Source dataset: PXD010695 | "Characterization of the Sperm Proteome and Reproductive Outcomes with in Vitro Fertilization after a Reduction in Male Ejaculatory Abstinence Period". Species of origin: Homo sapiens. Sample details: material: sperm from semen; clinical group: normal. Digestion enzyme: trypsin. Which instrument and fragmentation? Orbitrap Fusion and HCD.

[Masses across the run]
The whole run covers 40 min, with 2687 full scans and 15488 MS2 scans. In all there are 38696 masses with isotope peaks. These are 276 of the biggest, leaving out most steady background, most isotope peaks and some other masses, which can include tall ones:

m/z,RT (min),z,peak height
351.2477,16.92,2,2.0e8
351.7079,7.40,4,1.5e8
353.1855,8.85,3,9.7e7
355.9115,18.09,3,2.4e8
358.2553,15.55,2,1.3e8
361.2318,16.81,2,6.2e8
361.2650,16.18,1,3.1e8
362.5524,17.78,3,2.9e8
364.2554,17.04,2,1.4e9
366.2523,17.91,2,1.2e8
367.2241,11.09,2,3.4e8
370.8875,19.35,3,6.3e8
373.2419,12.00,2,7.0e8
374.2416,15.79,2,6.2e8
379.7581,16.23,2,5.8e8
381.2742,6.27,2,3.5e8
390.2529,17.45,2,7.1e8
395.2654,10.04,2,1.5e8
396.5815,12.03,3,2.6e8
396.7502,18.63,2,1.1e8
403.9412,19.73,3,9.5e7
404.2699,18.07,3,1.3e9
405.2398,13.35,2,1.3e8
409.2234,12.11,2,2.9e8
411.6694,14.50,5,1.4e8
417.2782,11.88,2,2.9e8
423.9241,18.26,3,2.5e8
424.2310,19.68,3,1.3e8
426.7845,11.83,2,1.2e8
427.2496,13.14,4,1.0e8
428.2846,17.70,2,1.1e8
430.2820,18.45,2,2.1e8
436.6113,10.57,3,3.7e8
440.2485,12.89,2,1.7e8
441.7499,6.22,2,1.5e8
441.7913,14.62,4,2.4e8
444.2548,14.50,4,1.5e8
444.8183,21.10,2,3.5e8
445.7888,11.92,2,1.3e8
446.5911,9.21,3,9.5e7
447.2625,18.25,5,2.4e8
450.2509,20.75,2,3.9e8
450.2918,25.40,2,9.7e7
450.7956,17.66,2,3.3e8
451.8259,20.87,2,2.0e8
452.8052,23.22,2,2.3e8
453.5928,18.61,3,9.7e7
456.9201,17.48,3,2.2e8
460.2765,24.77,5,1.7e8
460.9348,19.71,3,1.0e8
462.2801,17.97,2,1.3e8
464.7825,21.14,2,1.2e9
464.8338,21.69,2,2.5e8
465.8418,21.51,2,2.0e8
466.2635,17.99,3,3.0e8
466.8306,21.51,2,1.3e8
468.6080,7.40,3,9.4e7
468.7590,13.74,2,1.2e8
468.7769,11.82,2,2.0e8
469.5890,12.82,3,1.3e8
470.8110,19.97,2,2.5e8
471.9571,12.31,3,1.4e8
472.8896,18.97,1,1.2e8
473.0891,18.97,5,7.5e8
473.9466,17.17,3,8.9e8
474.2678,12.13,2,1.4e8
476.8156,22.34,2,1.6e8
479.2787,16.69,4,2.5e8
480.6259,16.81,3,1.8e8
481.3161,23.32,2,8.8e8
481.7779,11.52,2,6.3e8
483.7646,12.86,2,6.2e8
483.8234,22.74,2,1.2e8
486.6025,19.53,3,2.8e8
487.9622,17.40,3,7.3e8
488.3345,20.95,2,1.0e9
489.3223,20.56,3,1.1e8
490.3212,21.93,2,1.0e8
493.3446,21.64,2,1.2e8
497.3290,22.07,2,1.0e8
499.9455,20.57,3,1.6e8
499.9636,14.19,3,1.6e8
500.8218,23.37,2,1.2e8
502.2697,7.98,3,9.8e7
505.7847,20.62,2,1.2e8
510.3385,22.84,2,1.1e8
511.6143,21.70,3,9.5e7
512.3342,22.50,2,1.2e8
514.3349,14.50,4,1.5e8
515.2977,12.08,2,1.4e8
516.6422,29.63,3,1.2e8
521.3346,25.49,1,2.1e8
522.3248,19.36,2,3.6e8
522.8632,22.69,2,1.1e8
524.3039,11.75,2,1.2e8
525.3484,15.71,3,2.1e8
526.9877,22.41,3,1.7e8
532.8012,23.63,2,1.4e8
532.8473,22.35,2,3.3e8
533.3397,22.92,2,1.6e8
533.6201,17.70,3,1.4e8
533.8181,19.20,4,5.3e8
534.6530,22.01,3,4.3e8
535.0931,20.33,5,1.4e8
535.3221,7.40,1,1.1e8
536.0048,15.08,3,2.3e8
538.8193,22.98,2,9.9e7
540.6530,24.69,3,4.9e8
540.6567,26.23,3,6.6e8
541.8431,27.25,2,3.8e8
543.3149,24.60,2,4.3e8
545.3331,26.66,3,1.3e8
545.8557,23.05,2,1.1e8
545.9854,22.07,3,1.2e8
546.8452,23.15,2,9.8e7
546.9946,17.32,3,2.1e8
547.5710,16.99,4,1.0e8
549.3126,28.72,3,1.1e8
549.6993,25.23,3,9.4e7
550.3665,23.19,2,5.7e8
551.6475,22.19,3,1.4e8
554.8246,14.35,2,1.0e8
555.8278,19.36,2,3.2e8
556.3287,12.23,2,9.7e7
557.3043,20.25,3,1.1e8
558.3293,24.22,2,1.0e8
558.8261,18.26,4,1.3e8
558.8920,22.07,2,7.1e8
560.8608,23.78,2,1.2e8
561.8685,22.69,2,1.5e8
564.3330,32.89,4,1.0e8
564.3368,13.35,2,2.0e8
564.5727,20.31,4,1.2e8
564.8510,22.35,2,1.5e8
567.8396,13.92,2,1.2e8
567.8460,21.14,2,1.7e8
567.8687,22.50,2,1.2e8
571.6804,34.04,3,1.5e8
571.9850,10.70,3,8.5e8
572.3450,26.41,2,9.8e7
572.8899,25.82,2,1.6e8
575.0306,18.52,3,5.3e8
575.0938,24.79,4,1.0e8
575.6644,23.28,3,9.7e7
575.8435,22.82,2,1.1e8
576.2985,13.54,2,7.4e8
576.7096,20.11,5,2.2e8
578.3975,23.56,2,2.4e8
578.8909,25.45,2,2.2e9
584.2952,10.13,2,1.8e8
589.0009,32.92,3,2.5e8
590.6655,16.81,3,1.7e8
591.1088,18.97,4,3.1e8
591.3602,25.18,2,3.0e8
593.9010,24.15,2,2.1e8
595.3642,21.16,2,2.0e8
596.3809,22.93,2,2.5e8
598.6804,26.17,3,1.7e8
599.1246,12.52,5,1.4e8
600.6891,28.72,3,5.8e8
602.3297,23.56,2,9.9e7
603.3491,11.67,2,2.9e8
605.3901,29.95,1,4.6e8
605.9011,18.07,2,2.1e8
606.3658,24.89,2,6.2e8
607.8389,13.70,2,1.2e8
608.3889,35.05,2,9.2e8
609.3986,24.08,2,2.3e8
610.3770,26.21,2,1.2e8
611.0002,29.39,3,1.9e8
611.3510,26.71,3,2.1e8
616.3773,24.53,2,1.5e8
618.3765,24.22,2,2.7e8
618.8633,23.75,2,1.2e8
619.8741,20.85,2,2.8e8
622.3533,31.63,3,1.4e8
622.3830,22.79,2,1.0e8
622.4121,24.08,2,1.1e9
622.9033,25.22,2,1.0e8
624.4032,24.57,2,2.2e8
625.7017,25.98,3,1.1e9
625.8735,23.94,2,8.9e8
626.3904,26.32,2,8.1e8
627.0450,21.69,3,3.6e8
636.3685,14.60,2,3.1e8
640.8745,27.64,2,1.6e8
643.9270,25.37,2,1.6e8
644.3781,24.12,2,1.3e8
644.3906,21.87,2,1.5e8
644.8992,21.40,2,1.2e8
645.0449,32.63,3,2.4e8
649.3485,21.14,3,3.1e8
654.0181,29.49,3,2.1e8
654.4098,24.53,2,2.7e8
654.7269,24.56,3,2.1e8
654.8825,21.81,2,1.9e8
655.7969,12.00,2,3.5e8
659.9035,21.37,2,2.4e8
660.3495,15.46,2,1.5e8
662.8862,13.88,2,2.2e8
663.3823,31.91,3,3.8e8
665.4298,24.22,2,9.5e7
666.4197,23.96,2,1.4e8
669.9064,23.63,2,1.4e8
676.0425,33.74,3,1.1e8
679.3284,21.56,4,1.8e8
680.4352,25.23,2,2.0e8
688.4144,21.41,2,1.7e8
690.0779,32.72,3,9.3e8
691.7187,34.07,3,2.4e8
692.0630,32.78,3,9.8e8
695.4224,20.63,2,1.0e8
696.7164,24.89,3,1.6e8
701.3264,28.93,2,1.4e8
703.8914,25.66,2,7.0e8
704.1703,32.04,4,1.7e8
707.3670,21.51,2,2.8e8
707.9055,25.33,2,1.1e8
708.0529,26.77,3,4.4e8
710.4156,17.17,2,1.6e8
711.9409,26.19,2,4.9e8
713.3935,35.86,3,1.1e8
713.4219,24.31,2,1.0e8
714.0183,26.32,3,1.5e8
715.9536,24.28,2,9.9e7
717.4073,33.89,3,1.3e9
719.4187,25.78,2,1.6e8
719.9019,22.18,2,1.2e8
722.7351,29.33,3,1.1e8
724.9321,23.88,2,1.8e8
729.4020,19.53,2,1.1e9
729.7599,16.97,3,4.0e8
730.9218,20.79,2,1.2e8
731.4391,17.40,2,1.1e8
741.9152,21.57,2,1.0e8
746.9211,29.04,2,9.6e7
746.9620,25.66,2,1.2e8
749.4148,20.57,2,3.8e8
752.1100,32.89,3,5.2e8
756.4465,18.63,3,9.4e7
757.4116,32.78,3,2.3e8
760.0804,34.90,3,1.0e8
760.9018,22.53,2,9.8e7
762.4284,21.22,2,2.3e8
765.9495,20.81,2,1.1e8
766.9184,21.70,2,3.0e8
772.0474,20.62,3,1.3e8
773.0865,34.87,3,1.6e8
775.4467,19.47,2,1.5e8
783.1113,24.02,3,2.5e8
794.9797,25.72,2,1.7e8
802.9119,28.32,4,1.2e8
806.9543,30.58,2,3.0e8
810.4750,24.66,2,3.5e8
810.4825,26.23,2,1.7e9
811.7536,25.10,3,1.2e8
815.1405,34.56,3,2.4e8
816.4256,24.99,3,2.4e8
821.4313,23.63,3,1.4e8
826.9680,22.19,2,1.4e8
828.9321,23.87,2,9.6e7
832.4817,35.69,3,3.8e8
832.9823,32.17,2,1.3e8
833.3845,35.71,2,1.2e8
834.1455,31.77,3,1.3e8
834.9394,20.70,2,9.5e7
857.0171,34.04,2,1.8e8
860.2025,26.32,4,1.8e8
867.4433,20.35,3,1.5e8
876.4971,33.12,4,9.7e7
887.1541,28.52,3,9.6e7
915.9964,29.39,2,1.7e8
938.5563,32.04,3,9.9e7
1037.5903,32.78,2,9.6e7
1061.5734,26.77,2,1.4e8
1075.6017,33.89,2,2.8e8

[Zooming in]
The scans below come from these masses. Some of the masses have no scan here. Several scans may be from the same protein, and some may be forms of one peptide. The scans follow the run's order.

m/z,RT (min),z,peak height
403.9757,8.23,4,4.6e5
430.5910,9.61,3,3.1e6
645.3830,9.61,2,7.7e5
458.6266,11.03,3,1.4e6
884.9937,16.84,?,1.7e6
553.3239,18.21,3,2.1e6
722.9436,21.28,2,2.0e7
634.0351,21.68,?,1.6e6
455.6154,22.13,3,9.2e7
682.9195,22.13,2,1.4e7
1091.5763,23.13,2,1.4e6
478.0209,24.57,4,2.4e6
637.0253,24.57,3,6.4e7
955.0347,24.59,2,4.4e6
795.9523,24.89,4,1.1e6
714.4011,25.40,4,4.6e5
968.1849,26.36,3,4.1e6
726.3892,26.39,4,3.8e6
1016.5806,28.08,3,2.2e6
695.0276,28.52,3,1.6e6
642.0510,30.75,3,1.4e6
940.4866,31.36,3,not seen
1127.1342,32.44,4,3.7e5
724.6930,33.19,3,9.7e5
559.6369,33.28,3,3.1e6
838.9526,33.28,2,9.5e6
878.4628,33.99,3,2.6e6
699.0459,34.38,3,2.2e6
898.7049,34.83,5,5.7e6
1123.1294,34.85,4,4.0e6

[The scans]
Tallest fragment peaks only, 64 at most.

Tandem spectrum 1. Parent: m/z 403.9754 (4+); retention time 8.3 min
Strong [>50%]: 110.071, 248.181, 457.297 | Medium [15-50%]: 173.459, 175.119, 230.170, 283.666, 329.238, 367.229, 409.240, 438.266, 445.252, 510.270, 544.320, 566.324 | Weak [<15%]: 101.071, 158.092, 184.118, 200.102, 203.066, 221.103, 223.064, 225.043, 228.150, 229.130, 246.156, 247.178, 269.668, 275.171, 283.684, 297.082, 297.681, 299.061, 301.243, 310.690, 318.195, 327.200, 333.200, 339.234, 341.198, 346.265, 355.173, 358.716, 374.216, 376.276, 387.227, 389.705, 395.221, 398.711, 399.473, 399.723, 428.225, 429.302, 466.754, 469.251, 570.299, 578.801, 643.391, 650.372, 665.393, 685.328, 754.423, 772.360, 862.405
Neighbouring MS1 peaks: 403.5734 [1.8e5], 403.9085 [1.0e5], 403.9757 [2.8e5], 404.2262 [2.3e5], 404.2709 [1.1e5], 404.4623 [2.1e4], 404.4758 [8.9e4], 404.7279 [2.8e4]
Call: none found

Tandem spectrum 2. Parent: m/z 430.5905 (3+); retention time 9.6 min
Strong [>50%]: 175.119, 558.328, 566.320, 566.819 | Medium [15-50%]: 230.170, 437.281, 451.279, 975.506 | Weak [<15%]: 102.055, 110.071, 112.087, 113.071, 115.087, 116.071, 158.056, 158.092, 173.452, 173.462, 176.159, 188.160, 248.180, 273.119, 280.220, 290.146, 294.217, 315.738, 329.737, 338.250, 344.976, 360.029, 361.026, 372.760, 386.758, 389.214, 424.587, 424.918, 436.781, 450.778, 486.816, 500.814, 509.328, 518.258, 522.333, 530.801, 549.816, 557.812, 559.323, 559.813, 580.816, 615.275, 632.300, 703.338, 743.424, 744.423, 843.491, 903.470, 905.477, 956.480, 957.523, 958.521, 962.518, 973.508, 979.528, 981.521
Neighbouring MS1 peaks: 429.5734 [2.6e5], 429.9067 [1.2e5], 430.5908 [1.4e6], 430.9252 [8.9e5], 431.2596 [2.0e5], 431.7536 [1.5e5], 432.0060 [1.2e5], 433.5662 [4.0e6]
Call: [+229.1629]-K[+229.1629]ANEVDR
Posterior probability: 99%
Source protein: Ribose-phosphate pyrophosphokinase 2 (PRPS2, P11908) (or a close relative)
What each peak is: imm E 102.055, imm R-NH3 112.087, y1-NH3 158.092, y1 175.119, tag ion 230.170, y2-NH3 273.119, y2 290.146, b1++ 294.217, b2++ 329.737, b3++ 386.758, y3 389.214, prec-H2O+++ 424.587, prec-NH3+++ 424.918, b4++ 451.279, b5++ 500.814, y4 518.258, b6-NH3++ 549.816, b6++ 558.328, y5-NH3 615.275, y5 632.300, y6 703.338

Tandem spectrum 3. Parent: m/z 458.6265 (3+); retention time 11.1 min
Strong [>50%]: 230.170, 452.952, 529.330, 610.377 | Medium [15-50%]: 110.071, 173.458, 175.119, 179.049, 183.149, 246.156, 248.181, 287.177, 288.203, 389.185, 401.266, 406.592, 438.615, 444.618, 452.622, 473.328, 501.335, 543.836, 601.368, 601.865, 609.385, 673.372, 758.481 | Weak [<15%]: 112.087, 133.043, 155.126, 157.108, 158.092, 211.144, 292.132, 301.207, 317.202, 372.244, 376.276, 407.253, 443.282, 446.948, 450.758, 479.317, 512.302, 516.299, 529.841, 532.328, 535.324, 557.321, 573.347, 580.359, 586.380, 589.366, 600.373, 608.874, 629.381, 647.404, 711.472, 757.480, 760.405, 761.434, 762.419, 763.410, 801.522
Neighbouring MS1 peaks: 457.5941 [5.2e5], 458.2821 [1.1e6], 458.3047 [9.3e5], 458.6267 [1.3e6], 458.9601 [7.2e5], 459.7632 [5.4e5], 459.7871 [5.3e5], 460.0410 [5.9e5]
Call: [+229.1629]-K[+229.1629]VDRELR
Posterior probability: 95%
Source protein: Outer dense fiber protein 1 (ODF1, Q14990)
What each peak is: imm R-NH3 112.087, y1-H2O 157.108, y1-NH3 158.092, y1 175.119, tag ion 230.170, y4++ 287.177, y2 288.203, b3++ 401.266, prec-H2O+++ 452.622, prec-NH3+++ 452.952, b4++ 479.317, b5-NH3++ 535.324, b5++ 543.836, y4 573.347, b6++ 600.373, b3 801.522

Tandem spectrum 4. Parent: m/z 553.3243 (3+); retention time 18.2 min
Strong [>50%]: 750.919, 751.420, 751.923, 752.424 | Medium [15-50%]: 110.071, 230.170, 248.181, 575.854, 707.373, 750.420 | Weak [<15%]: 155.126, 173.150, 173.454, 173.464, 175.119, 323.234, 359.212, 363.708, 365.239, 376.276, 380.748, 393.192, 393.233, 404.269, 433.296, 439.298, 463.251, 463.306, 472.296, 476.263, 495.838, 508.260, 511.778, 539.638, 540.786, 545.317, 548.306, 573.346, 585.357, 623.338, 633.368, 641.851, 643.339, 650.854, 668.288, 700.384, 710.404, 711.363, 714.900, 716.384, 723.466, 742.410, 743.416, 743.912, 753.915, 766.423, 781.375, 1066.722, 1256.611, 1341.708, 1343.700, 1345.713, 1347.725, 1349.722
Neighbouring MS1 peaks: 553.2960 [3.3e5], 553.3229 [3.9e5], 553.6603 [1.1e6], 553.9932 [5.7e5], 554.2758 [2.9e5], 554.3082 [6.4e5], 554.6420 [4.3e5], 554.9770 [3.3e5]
Call: [+229.1629]-YDC[+57.0215]LGSK[+229.1629]K[+229.1629]
Posterior probability: 90%
Source protein: Outer dense fiber protein 1 (ODF1, Q14990)
What each peak is: tag ion 230.170, a1 365.239, y1 376.276, b1 393.233, y4++ 439.298, y5++ 495.838, b2 508.260, y6++ 575.854, y7++ 633.368, b7++ 641.851, b3 668.288, b4 781.375

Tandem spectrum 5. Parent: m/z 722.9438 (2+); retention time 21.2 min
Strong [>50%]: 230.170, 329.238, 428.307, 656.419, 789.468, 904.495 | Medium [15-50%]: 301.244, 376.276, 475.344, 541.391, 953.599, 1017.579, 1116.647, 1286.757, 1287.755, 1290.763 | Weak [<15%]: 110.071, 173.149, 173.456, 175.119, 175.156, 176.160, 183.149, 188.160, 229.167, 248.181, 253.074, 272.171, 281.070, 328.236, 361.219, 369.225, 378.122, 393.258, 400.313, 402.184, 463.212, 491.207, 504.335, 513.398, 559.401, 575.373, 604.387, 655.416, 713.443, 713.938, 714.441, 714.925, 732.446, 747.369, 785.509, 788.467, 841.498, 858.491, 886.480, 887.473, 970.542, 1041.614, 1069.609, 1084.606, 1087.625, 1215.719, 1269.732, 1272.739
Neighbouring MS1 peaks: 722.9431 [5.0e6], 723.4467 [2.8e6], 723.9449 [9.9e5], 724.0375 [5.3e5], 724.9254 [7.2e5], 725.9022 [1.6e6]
Call: [+229.1629]-VVLGDQDLK[+229.1629]
Posterior probability: 55%
Runners-up: [+229.1629]-VVLDGQDLK[+229.1629] (confidence 45%)
Two adjacent residues could be the other way round.
Source protein: Factor VII-activating protease (HABP2, Q14520), if the peptide is right
What each peak is, assuming the first: tag ion 230.170, a1 301.244, b1 329.238, y1 376.276, a2 400.313, b2 428.307, a3 513.398, b3 541.391, y3 604.387, b5 713.443, prec-H2O++ 713.938, prec-H2O++ isotope 714.441, y4 732.446, b6 841.498, y6-H2O 886.480, y6-NH3 887.473, y6 904.495, y7 1017.579, a8 1041.614, b8 1069.609, y8 1116.647

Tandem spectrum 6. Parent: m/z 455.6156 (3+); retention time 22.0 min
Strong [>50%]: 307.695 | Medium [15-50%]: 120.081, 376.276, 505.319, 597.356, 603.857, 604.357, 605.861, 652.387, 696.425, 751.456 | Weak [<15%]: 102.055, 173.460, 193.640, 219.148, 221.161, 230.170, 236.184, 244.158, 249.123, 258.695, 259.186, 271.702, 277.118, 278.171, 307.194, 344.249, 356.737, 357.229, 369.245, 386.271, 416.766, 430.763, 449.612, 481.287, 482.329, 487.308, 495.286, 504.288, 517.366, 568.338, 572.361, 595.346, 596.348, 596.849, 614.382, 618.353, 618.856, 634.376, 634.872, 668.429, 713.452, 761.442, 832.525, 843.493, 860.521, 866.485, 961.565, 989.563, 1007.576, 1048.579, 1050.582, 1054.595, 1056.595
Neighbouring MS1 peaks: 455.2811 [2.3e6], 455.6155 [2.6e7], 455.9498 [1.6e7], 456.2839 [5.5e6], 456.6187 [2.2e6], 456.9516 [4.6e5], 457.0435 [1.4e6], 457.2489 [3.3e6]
Call: [+229.1629]-RLDVFEK[+229.1629]
Posterior probability: 99%
Source protein: 26S proteasome non-ATPase regulatory subunit 1 (PSMD1, Q99460)
What each peak is: imm E 102.055, imm F 120.081, b1++ 193.640, tag ion 230.170, y2-H2O++ 244.158, FE-CO internal 249.123, FE internal 277.118, b3++ 307.695, b4++ 357.229, y1 376.276, b1 386.271, b5++ 430.763, prec-H2O+++ 449.612, b2-NH3 482.329, y2-H2O 487.308, b6++ 495.286, y2 505.319, b3-NH3 597.356, b3 614.382, y3-H2O 634.376, y3 652.387, b4-NH3 696.425, b4 713.452, y4 751.456, a5 832.525, b5-NH3 843.493, b5 860.521, y5 866.485, y6-H2O 961.565, b6 989.563

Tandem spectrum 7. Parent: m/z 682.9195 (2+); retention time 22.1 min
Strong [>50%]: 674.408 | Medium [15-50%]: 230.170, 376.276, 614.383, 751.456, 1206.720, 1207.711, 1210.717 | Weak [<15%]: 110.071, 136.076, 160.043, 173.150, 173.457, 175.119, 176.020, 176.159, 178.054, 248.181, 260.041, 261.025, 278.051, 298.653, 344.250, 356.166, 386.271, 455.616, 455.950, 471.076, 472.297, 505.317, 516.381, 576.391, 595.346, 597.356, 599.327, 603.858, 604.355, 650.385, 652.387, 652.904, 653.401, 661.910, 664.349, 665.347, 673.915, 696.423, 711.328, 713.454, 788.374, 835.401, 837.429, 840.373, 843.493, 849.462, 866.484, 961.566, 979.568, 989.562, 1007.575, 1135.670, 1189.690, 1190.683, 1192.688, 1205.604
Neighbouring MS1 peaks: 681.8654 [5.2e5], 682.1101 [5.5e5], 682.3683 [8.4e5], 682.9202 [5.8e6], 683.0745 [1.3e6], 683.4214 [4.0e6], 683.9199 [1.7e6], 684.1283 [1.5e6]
Same neutral mass as scan 6, at another charge and at about the same time. The peaks in common include scan 6's b3, b4, b6, y1, y2, y3, y4 and y5.
Call: [+229.1629]-RLDVFEK[+229.1629]
Posterior probability: 99%
Source protein: 26S proteasome non-ATPase regulatory subunit 1 (PSMD1, Q99460)
What each peak is: tag ion 230.170, y1 376.276, b1 386.271, y2 505.317, b3-NH3 597.356, b3 614.383, y3 652.387, prec-H2O++ 673.915, prec-NH3++ 674.408, b4-NH3 696.423, b4 713.454, y4 751.456, b5-NH3 843.493, y5-NH3 849.462, y5 866.484, a6 961.566, y6 979.568, b6 989.562

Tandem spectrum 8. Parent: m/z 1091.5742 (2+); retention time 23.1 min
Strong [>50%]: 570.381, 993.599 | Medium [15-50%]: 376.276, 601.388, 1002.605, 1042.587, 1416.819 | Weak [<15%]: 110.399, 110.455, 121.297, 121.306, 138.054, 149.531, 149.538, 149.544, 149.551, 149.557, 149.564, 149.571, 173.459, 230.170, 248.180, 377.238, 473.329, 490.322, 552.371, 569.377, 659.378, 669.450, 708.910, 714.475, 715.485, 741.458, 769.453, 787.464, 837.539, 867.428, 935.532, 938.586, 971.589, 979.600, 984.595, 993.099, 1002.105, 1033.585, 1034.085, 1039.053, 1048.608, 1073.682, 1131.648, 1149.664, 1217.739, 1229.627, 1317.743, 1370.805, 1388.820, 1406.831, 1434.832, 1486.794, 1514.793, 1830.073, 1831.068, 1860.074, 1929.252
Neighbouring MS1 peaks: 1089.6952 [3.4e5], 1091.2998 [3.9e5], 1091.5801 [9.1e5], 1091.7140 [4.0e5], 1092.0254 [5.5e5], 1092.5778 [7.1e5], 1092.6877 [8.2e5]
Call: no reliable match

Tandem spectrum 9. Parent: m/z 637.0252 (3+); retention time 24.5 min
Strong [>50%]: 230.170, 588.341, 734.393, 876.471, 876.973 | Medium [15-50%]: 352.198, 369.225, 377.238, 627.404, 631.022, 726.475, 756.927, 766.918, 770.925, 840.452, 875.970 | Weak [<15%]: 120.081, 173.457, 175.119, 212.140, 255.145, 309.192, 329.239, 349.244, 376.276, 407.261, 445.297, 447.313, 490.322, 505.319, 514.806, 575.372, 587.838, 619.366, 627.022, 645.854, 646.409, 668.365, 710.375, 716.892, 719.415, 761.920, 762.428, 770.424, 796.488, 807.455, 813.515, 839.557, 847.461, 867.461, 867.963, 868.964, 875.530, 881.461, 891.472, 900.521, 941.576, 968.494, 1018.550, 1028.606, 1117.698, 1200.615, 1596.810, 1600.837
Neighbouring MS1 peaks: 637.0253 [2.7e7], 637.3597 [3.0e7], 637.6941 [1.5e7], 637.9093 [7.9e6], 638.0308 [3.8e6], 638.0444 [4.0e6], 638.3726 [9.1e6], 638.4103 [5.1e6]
Call: [+229.1629]-FIEDFSQSK[+229.1629]PPR
Posterior probability: 99%
Source protein: Ciliary microtubule inner protein 2A (CIMIP2A, Q6J272)
What each peak is: imm F 120.081, y1 175.119, tag ion 230.170, y2-NH3 255.145, a1 349.244, y3-NH3 352.198, y3 369.225, b1 377.238, y5++ 407.261, SK[+229.1629] internal 445.297, b2 490.322, y7++ 514.806, y8++ 588.341, b3 619.366, prec-H2O+++ 631.022, y9++ 645.854, y10++ 710.375, b4 734.393, b9-H2O++ 761.920, b9-H2O++ isotope 762.428, y11++ 766.918, b9++ 770.925, y5-NH3 796.488, y5 813.515, b5 881.461, y6 941.576, b6 968.494, y7 1028.606

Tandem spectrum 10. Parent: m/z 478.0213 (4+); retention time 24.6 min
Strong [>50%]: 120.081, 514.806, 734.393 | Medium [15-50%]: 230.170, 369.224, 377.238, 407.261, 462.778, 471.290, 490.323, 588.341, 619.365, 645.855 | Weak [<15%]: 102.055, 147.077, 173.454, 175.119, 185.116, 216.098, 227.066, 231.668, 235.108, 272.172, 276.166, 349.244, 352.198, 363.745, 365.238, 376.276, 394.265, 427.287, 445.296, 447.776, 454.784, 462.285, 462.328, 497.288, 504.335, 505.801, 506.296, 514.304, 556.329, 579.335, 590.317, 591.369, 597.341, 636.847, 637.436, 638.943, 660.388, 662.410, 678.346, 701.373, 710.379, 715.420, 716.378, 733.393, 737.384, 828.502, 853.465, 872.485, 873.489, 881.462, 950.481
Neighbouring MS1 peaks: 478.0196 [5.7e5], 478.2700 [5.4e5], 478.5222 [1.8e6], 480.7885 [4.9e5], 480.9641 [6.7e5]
The same neutral mass as scan 9, in a different charge state and at about the same time. Shared peaks include scan 9's b5, y1, y3, y5++, y7++, y8++, y9++ and y10++.
Call: [+229.1629]-FIEDFSQSK[+229.1629]PPR
Posterior probability: 99%
Source protein: Ciliary microtubule inner protein 2A (CIMIP2A, Q6J272)
What each peak is: imm E 102.055, imm F 120.081, y1 175.119, y3++ 185.116, SQ internal 216.098, tag ion 230.170, FS internal 235.108, y2 272.172, a1 349.244, y3-NH3 352.198, y4++ 363.745, y3 369.224, b1 377.238, y5++ 407.261, SK[+229.1629]-H2O internal 427.287, SK[+229.1629] internal 445.296, y6-H2O++ 462.285, a2 462.328, y6-NH3++ 462.778, y6++ 471.290, b2 490.323, y7-H2O++ 505.801, y7-NH3++ 506.296, y7++ 514.806, y8-H2O++ 579.335, y8++ 588.341, a3 591.369, b3 619.365, y9-H2O++ 636.847, y9++ 645.855, SQSK[+229.1629] internal 660.388, y10-H2O++ 701.373, y10++ 710.379, b4-H2O 716.378, b4 734.393, a5 853.465, b5 881.462, b6-H2O 950.481

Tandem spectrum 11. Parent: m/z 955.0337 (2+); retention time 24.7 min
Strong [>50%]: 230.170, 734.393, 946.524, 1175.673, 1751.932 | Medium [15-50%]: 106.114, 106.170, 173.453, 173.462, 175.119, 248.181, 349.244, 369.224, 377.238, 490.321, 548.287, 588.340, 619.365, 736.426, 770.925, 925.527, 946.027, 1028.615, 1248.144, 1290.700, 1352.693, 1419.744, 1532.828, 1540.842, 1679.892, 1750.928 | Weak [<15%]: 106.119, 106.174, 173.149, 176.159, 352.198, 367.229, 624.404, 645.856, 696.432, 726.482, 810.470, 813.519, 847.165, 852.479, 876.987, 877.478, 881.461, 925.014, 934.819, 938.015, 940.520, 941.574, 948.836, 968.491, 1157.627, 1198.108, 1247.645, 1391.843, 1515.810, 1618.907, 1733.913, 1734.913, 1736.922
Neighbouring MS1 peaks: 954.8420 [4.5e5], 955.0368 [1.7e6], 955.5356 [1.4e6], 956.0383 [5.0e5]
Same neutral mass as scan 9, at another charge and at about the same time. The peaks in common include that scan's b9++, y1, y3, y5, y6, y7, y8++ and y9++.
Call: [+229.1629]-FIEDFSQSK[+229.1629]PPR
Posterior probability: 99%
Source protein: Ciliary microtubule inner protein 2A (CIMIP2A, Q6J272)
What each peak is: y1 175.119, tag ion 230.170, a1 349.244, y3-NH3 352.198, y3 369.224, b1 377.238, b2 490.321, y8++ 588.340, b3 619.365, y9++ 645.856, y4 726.482, b4 734.393, b9++ 770.925, y5 813.519, b5 881.461, y6 941.574, prec-H2O++ 946.027, prec-NH3++ 946.524, b6 968.491, y7 1028.615, y8 1175.673, y9 1290.700, y10 1419.744, y11-NH3 1515.810, y11 1532.828, b9 1540.842

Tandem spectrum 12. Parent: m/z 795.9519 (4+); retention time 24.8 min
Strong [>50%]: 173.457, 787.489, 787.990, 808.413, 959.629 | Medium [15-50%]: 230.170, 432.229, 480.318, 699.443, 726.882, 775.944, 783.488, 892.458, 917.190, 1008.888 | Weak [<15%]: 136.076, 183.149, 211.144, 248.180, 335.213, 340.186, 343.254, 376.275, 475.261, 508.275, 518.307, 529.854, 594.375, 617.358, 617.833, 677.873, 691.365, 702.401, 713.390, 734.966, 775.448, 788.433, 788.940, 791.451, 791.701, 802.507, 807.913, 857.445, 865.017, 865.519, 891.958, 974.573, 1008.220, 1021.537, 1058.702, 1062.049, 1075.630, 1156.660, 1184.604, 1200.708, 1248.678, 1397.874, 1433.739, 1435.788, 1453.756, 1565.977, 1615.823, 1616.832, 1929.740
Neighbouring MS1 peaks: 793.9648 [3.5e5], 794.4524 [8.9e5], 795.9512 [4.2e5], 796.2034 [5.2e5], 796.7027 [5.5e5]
Call: [+229.1629]-SN[+0.9840]C[+57.0215]K[+229.1629]PSTFAYPAPLEVPK[+229.1629]EK[+229.1629]
Posterior probability: 95%
Source protein: 26S proteasome non-ATPase regulatory subunit 1 (PSMD1, Q99460)
What each peak is: imm Y 136.076, PL-CO internal 183.149, PL internal 211.144, tag ion 230.170, PLE internal 340.186, y1 376.275, b2 432.229, b4++ 475.261, y4++ 480.318, PAPLE internal 508.275, y5++ 529.854, y6++ 594.375, b7++ 617.833, b8++ 691.365, y8++ 699.443, b9++ 726.882, y9++ 734.966, y10++ 783.488, prec-H2O++++ 791.451, prec-NH3++++ 791.701, b10++ 808.413, y11++ 865.017, y11++ isotope 865.519, b12++ 892.458, y18+++ 917.190, y4 959.629, y5 1058.702, b15++ 1062.049, y8 1397.874, y10 1565.977, b10 1615.823, b10 isotope 1616.832

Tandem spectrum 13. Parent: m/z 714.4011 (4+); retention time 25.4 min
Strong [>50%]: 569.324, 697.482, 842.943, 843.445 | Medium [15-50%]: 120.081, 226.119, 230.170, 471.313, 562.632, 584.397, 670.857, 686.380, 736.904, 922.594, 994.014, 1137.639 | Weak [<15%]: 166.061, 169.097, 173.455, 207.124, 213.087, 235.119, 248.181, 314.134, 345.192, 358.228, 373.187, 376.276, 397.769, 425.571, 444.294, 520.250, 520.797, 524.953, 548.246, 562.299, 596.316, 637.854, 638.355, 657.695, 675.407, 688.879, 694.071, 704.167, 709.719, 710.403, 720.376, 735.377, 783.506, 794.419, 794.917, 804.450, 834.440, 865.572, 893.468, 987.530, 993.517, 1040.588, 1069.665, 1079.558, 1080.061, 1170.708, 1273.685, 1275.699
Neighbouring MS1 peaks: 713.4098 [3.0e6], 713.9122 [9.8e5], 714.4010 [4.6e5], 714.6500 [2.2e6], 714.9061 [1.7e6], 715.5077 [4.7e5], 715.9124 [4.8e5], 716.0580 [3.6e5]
Call: [+229.1629]-QILLPAGFTPDTPHPPC[+57.0215]PPGRK[+229.1629]
Posterior probability: 99%
Source protein: Ciliary microtubule inner protein 2A (CIMIP2A, Q6J272)
What each peak is: imm F 120.081, PA internal 169.097, PH-CO internal 207.124, PD internal 213.087, PAG internal 226.119, tag ion 230.170, PH internal 235.119, TPD internal 314.134, b1 358.228, PAGF internal 373.187, y1 376.276, y9+++ 425.571, b2 471.313, y7++ 520.797, PDTPH internal 548.246, y13+++ 562.299, y13+++ isotope 562.632, y8++ 569.324, b3 584.397, y9++ 637.854, y9++ isotope 638.355, y10++ 686.380, b4 697.482, y11++ 736.904, y5 783.506, y12++ 794.419, y12++ isotope 794.917, y13++ 842.943, y13++ isotope 843.445, b6 865.572, y14++ 893.468, b7 922.594, y7 1040.588, b8 1069.665, y18++ 1079.558, y18++ isotope 1080.061, y8 1137.639, b9 1170.708

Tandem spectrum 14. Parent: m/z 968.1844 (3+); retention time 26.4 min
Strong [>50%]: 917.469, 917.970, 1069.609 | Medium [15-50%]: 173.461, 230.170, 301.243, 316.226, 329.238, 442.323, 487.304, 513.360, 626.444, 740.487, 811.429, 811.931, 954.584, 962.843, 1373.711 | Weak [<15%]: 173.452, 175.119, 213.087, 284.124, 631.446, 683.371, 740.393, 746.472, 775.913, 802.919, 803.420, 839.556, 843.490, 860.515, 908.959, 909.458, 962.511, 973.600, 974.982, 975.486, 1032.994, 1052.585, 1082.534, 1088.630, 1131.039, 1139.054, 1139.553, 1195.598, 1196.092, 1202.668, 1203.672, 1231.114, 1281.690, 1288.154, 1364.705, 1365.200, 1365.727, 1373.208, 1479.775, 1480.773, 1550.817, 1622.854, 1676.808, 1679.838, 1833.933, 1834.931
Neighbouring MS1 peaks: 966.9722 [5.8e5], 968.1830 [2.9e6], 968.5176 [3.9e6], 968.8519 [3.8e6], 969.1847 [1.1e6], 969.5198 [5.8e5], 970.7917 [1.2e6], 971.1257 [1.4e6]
Call: [+229.1629]-VIAINVDDPDAANYNDINDVK[+229.1629]R
Posterior probability: 99%
Source protein: Inorganic pyrophosphatase (PPA1, Q15181)
What each peak is: y1 175.119, DP internal 213.087, tag ion 230.170, PDA internal 284.124, a1 301.243, y3++ 316.226, b1 329.238, b2 442.323, y6++ 487.304, b3 513.360, b4 626.444, y3 631.446, y9++ 683.371, y10++ 740.393, b5 740.487, y4 746.472, y11++ 775.913, y12-NH3++ 802.919, y12-NH3++ isotope 803.420, y12++ 811.429, y12++ isotope 811.931, b6 839.556, y5-NH3 843.490, y5 860.515, y14-NH3++ 908.959, y14-NH3++ isotope 909.458, y14++ 917.469, y14++ isotope 917.970, b7 954.584, prec-NH3+++ 962.511, prec-NH3+++ isotope 962.843, y6 973.600, y15++ 974.982, y15++ isotope 975.486, b8-NH3 1052.585, b8 1069.609, y7 1088.630, y18++ 1139.054, y18++ isotope 1139.553, y19++ 1195.598, y19++ isotope 1196.092, y8 1202.668, y8 isotope 1203.672, y20++ 1231.114, b10 1281.690, b21++ 1364.705, b21++ isotope 1365.200, y9 1365.727, y10 1479.775, y10 isotope 1480.773, y11 1550.817, y14 1833.933, y14 isotope 1834.931

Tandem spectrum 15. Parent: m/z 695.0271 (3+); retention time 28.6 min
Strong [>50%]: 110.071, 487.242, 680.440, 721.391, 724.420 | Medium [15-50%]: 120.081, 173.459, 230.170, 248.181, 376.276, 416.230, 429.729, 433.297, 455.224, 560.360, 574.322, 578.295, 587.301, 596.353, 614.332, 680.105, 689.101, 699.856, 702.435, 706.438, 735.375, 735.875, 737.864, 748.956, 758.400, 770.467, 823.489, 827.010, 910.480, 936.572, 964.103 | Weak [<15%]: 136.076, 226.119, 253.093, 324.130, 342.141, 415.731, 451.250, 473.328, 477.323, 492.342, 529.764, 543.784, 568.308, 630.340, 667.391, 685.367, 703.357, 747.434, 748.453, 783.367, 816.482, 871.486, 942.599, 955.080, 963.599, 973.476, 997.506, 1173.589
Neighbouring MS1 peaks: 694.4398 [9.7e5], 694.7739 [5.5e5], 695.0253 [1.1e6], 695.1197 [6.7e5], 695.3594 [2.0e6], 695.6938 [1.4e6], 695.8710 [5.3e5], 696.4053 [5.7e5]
Call: [+229.1629]-C[+57.0215]LAFHDISPQAPTHFL
Posterior probability: 99%
Source protein: Adenosine 5'-monophosphoramidase HINT1 (HINT1, P49773)
What each peak is: imm H 110.071, imm F 120.081, tag ion 230.170, y3 416.230, b5++ 429.729, b6++ 487.242, b7++ 543.784, b3 574.322, b8-H2O++ 578.295, b8++ 587.301, y5 614.332, y6 685.367, b10++ 699.856, b4 721.391, b11++ 735.375, b11++ isotope 735.875, y8 910.480, b6 973.476, y9 997.506, b8 1173.589

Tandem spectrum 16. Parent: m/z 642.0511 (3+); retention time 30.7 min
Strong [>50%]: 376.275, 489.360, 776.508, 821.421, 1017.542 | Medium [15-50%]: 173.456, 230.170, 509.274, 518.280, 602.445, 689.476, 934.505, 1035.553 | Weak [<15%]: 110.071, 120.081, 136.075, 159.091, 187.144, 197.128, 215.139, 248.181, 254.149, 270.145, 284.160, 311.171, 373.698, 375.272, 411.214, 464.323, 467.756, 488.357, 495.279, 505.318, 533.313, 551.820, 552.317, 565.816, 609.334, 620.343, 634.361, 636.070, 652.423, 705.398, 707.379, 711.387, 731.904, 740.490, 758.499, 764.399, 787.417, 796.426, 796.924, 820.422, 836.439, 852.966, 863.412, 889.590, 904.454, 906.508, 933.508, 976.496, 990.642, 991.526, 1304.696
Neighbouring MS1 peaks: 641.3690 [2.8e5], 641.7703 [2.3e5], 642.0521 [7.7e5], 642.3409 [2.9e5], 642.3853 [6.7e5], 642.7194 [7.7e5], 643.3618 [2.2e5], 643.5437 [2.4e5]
Call: [+229.1629]-TTTSSGGLTISSLLK[+229.1629]
Posterior probability: 99%
Source protein: Vacuolar protein sorting-associated protein 53 homolog (VPS53, Q5VIR6)
What each peak is: LT-CO internal 187.144, LT-H2O internal 197.128, LT internal 215.139, tag ion 230.170, y1 376.275, y2 489.360, a3 505.318, b3 533.313, y3 602.445, b4 620.343, y4 689.476, b5 707.379, y5-H2O 758.499, b6 764.399, y5 776.508, b7 821.421, y6 889.590, a8 906.508, b8 934.505, y7 990.642, b9-H2O 1017.542, b9 1035.553, b12-H2O 1304.696

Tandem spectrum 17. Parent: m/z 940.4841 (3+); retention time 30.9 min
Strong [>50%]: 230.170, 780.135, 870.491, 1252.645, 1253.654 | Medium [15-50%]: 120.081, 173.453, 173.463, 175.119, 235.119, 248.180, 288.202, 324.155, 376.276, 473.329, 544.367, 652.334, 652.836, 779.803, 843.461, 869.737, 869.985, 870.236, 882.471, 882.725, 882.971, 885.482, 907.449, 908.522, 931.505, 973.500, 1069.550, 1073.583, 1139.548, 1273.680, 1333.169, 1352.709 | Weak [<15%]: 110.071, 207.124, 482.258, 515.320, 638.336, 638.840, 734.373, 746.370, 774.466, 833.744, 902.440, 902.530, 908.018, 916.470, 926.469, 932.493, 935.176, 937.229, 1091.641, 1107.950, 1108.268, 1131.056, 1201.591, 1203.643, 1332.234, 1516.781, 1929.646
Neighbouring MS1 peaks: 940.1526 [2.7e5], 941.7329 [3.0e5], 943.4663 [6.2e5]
Call: [+229.1629]-HDLFTPEPHYVPGYAGFFPQLR as its M+2 isotope
Posterior probability: 75%
Source protein: Ciliary microtubule inner protein 2A (CIMIP2A, Q6J272), if the peptide is right
What each peak is: imm H 110.071, imm F 120.081, y1 175.119, tag ion 230.170, y2 288.202, b2 482.258, b9++ 652.334, b9++ isotope 652.836, b5 843.461, b7 1069.550, b19++ 1201.591, y11 1252.645, y11 isotope 1253.654

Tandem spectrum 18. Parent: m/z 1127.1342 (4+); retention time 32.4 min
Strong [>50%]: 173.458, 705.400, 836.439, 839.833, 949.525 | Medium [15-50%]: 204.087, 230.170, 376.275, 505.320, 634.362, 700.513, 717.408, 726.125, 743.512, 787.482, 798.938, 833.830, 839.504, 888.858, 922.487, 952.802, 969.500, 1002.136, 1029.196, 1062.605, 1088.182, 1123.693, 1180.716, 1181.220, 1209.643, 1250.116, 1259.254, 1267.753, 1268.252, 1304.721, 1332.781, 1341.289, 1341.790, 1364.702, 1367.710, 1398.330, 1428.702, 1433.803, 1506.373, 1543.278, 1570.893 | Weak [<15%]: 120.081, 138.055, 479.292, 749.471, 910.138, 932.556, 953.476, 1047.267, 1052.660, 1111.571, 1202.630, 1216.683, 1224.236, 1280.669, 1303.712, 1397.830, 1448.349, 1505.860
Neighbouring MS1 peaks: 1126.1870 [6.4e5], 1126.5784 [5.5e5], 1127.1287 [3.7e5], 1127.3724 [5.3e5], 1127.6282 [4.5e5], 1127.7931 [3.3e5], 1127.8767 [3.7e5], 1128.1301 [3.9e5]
Call: [+229.1629]-LK[+229.1629]PAFIK[+229.1629]PYGTVTAANSSFLTDGASAM[+15.9949]LIMAEEK[+229.1629]
Posterior probability: 90%
Source protein: Trifunctional enzyme subunit beta, mitochondrial (HADHB, P55084)
What each peak is: imm F 120.081, tag ion 230.170, y1 376.275, y2 505.320, y3 634.362, b2 700.513, y4 705.400, b7++ 743.512, b15+++ 749.471, b16+++ 787.482, y5 836.439, y6 949.525, b12++ 1002.136, b13++ 1052.660, y7 1062.605, b14++ 1088.182, b15++ 1123.693, b16++ 1180.716, b16++ isotope 1181.220, y8 1209.643, y9-CH4SO 1216.683, b17++ 1224.236, b18++ 1267.753, b18++ isotope 1268.252, y9 1280.669, y10-CH4SO 1303.712, y10-CH4SO isotope 1304.721, b19-NH3++ 1332.781, b19++ 1341.289, b19++ isotope 1341.790, y10 1367.710, b20++ 1397.830, b20++ isotope 1398.330, b21++ 1448.349, b22++ 1505.860, b22++ isotope 1506.373

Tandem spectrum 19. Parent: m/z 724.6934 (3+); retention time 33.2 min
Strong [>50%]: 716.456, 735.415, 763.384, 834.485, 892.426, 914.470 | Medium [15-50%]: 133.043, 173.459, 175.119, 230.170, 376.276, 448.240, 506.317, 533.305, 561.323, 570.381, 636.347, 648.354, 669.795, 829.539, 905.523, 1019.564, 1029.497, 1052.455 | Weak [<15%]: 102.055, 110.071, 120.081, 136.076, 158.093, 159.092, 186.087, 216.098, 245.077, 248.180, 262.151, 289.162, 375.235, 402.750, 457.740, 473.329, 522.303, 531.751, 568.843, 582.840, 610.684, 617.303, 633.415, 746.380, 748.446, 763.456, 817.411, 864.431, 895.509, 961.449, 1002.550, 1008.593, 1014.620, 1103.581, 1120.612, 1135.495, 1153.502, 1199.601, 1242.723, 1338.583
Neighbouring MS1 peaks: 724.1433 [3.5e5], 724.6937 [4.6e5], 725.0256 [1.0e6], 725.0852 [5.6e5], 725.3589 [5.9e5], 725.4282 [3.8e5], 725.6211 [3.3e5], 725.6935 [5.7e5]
Call: [+229.1629]-W[+31.9898]LSDEC[+57.0215]TNAVVNFLSR
Posterior probability: 90%
Source protein: Enoyl-CoA delta isomerase 2 (ECI2, O75521)
What each peak is: imm E 102.055, imm F 120.081, imm C(cam) 133.043, y1-NH3 158.093, imm W 159.092, y1 175.119, NA internal 186.087, TN internal 216.098, tag ion 230.170, DE internal 245.077, y2 262.151, y3 375.235, b1 448.240, y4 522.303, b2 561.323, y5 636.347, b3 648.354, y6 735.415, b4 763.384, y7 834.485, a5 864.431, b5 892.426, y8 905.523, y9 1019.564, b6 1052.455, y10-NH3 1103.581, y10 1120.612, b7-H2O 1135.495, b7 1153.502, b9 1338.583

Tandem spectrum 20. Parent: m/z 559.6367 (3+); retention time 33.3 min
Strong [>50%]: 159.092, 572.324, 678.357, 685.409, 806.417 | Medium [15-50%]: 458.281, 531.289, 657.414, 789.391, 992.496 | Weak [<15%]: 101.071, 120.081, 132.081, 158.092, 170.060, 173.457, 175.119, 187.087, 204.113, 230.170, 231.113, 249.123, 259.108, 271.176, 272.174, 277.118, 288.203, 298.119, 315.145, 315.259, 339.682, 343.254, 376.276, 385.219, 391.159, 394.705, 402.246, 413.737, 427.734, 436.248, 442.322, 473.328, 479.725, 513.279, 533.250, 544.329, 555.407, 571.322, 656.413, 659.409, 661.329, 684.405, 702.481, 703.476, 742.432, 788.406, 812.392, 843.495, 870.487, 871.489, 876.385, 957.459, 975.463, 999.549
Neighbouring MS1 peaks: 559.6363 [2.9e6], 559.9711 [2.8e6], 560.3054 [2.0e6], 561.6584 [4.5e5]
Call: [+229.1629]-IDNLWQFENLR
Posterior probability: 99%
Source protein: Dynein regulatory complex subunit 3 (DRC3, Q9H069)
What each peak is: imm Q 101.071, imm F 120.081, y1-NH3 158.092, imm W 159.092, y1 175.119, tag ion 230.170, FE-CO internal 249.123, FE-H2O internal 259.108, y2-NH3 271.176, FE internal 277.118, y2 288.203, WQ internal 315.145, a1 315.259, y5++ 339.682, b1 343.254, y3-NH3 385.219, FEN internal 391.159, y6-H2O++ 394.705, y3 402.246, b2 458.281, y4-H2O 513.279, y4 531.289, a3 544.329, b3 572.324, a4 657.414, y5-NH3 661.329, y5 678.357, b4 685.409, y6-H2O 788.406, y6-NH3 789.391, y6 806.417, a5 843.495, b5 871.489, y7-NH3 975.463, y7 992.496, b6 999.549

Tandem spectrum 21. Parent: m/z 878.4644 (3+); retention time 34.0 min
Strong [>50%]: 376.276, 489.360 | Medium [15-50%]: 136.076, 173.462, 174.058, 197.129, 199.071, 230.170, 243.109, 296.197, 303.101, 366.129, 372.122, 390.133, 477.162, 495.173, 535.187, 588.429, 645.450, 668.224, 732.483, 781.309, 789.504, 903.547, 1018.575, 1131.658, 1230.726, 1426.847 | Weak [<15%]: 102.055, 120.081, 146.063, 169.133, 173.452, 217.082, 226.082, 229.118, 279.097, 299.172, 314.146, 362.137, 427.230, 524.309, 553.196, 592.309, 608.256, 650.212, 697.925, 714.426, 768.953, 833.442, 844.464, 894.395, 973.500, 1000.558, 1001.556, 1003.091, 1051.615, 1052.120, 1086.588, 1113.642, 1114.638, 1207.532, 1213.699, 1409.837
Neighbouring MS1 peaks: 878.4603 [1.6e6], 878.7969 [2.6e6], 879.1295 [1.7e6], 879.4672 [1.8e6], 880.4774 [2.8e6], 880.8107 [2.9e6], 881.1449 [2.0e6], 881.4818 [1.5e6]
Call: [+42.0106]-MESYDIIANQPVVIDNGSGVIK[+229.1629]
Posterior probability: 99%
Source protein: Beta-centractin (ACTR1B, P42025)
What each peak is: imm E 102.055, imm Y 136.076, a1 146.063, PV-CO internal 169.133, b1 174.058, PV internal 197.129, ES-H2O internal 199.071, ES internal 217.082, DI internal 229.118, tag ion 230.170, NQ internal 243.109, YD internal 279.097, PVV internal 296.197, IAN internal 299.172, b2 303.101, ANQ internal 314.146, a3 362.137, SYD internal 366.129, b3-H2O 372.122, y1 376.276, b3 390.133, IANQ internal 427.230, y2 489.360, ESYD internal 495.173, PVVID internal 524.309, b4-H2O 535.187, b4 553.196, y3 588.429, y4 645.450, b5-H2O 650.212, b5 668.224, y5 732.483, y13-H2O++ 768.953, b6 781.309, y6 789.504, b7 894.395, y7 903.547, y8-H2O 1000.558, y8-NH3 1001.556, y8 1018.575, y9-H2O 1113.642, y9-NH3 1114.638, y9 1131.658, b10 1207.532, y10-NH3 1213.699, y10 1230.726, y12 1426.847

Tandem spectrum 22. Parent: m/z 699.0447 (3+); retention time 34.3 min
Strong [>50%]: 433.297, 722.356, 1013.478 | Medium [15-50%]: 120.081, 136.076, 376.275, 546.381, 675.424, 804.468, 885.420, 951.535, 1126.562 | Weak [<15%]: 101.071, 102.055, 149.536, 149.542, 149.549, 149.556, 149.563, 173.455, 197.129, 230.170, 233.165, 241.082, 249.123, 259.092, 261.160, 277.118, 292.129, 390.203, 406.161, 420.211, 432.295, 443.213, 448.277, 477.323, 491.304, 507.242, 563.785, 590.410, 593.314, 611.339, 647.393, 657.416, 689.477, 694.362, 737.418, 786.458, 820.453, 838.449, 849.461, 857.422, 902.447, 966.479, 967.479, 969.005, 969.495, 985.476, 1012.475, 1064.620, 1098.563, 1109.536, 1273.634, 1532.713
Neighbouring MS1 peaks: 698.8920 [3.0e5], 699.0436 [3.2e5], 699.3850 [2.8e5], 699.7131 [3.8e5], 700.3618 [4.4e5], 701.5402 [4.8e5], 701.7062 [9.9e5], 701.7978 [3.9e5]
Call: no peptide assigned

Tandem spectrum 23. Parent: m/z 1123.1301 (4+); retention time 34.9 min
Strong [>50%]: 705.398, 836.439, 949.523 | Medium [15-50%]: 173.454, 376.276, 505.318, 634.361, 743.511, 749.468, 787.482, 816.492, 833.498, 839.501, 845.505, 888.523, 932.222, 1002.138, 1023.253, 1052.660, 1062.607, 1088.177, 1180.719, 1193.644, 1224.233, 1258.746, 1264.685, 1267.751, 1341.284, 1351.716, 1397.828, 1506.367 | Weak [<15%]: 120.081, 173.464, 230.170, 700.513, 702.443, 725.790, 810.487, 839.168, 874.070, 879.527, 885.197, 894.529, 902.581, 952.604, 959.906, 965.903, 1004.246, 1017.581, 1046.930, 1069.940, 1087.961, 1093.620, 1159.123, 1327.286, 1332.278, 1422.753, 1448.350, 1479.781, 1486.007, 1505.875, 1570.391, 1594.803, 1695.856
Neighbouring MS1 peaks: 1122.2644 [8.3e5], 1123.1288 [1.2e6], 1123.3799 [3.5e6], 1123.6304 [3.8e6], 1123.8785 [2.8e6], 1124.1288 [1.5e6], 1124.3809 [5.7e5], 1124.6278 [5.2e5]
Relative to scan 18, this peptide measures about 16.02 Da lighter. Recurring here: that scan's b22++, y1, y2, y3, y4, y5, y6 and y7. Shifted by that mass: that scan's y8 to 1193.644, y10 to 1351.716.
Call: [+229.1629]-LK[+229.1629]PAFIK[+229.1629]PYGTVTAANSSFLTDGASAMLIMAEEK[+229.1629]
Posterior probability: 98%
Source protein: Trifunctional enzyme subunit beta, mitochondrial (HADHB, P55084)
What each peak is: imm F 120.081, tag ion 230.170, y1 376.276, y2 505.318, y3 634.361, b2 700.513, y4 705.398, b14+++ 725.790, b7++ 743.511, b15+++ 749.468, b16+++ 787.482, b17+++ 816.492, y5 836.439, b18+++ 845.505, b19+++ 894.529, b20+++ 932.222, y6 949.523, b11++ 952.604, b21+++ 965.903, b12++ 1002.138, b22+++ 1004.246, b23+++ 1023.253, b24+++ 1046.930, b13++ 1052.660, y7 1062.607, b14++ 1088.177, b16++ 1180.719, y8 1193.644, b17++ 1224.233, b18-H2O++ 1258.746, y9 1264.685, b18++ 1267.751, b19-H2O++ 1332.278, b19++ 1341.284, y10 1351.716, b20++ 1397.828, y11 1422.753, b21++ 1448.350, y12 1479.781, b7 1486.007, b22++ 1505.875, b22++ isotope 1506.367, y13 1594.803, y14 1695.856

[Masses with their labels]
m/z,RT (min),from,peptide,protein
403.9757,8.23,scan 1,unlabelled,-
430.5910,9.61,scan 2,[+229.1629]-K[+229.1629]ANEVDR,PRPS2 (or a close relative)
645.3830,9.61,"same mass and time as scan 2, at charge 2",[+229.1629]-K[+229.1629]ANEVDR,PRPS2 (or a close relative)
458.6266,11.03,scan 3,[+229.1629]-K[+229.1629]VDRELR,ODF1
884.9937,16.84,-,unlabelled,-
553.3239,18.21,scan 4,[+229.1629]-YDC[+57.0215]LGSK[+229.1629]K[+229.1629],ODF1
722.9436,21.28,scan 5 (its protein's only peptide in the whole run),[+229.1629]-VVLGDQDLK[+229.1629] (uncertain),"HABP2, if the peptide is right (rests on one peptide)"
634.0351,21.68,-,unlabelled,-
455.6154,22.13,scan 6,[+229.1629]-RLDVFEK[+229.1629],PSMD1
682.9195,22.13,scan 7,[+229.1629]-RLDVFEK[+229.1629],PSMD1
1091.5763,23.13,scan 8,unlabelled,-
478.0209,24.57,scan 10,[+229.1629]-FIEDFSQSK[+229.1629]PPR,CIMIP2A
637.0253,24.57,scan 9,[+229.1629]-FIEDFSQSK[+229.1629]PPR,CIMIP2A
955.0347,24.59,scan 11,[+229.1629]-FIEDFSQSK[+229.1629]PPR,CIMIP2A
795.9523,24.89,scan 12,[+229.1629]-SN[+0.9840]C[+57.0215]K[+229.1629]PSTFAYPAPLEVPK[+229.1629]EK[+229.1629],PSMD1
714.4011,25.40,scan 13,[+229.1629]-QILLPAGFTPDTPHPPC[+57.0215]PPGRK[+229.1629],CIMIP2A
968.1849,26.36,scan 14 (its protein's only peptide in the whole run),[+229.1629]-VIAINVDDPDAANYNDINDVK[+229.1629]R,PPA1 (rests on one peptide)
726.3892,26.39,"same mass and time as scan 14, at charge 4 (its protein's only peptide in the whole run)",[+229.1629]-VIAINVDDPDAANYNDINDVK[+229.1629]R,PPA1 (rests on one peptide)
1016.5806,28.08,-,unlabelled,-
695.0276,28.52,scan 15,[+229.1629]-C[+57.0215]LAFHDISPQAPTHFL,HINT1
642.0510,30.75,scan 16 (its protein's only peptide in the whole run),[+229.1629]-TTTSSGGLTISSLLK[+229.1629],VPS53 (rests on one peptide)
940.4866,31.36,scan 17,[+229.1629]-HDLFTPEPHYVPGYAGFFPQLR as its M+2 isotope (uncertain),"CIMIP2A, if the peptide is right"
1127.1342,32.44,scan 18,[+229.1629]-LK[+229.1629]PAFIK[+229.1629]PYGTVTAANSSFLTDGASAM[+15.9949]LIMAEEK[+229.1629],HADHB
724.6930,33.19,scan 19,[+229.1629]-W[+31.9898]LSDEC[+57.0215]TNAVVNFLSR,ECI2
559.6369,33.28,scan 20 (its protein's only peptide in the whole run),[+229.1629]-IDNLWQFENLR,DRC3 (rests on one peptide)
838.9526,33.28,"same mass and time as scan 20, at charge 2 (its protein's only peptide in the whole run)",[+229.1629]-IDNLWQFENLR,DRC3 (rests on one peptide)
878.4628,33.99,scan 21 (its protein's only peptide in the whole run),[+42.0106]-MESYDIIANQPVVIDNGSGVIK[+229.1629],ACTR1B (rests on one peptide)
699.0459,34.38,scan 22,unlabelled,-
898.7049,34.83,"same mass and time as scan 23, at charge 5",[+229.1629]-LK[+229.1629]PAFIK[+229.1629]PYGTVTAANSSFLTDGASAMLIMAEEK[+229.1629],HADHB
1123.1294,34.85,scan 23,[+229.1629]-LK[+229.1629]PAFIK[+229.1629]PYGTVTAANSSFLTDGASAMLIMAEEK[+229.1629],HADHB

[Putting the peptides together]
- Scans 3 and 4: 2 peptides of Outer dense fiber protein 1 (ODF1, Q14990). These scans cover residues 17-23 and 158-165 of its 250 residues.
- Scans 6, 7 and 12: 2 peptides of 26S proteasome non-ATPase regulatory subunit 1 (PSMD1, Q99460). These scans cover residues 159-165 and 804-823 of its 953 residues.
- Scans 9, 10, 11 and 13: 2 peptides of Ciliary microtubule inner protein 2A (CIMIP2A, Q6J272). These scans cover residues 64-75 and 123-144 of its 317 residues. Scan 17 may belong here too.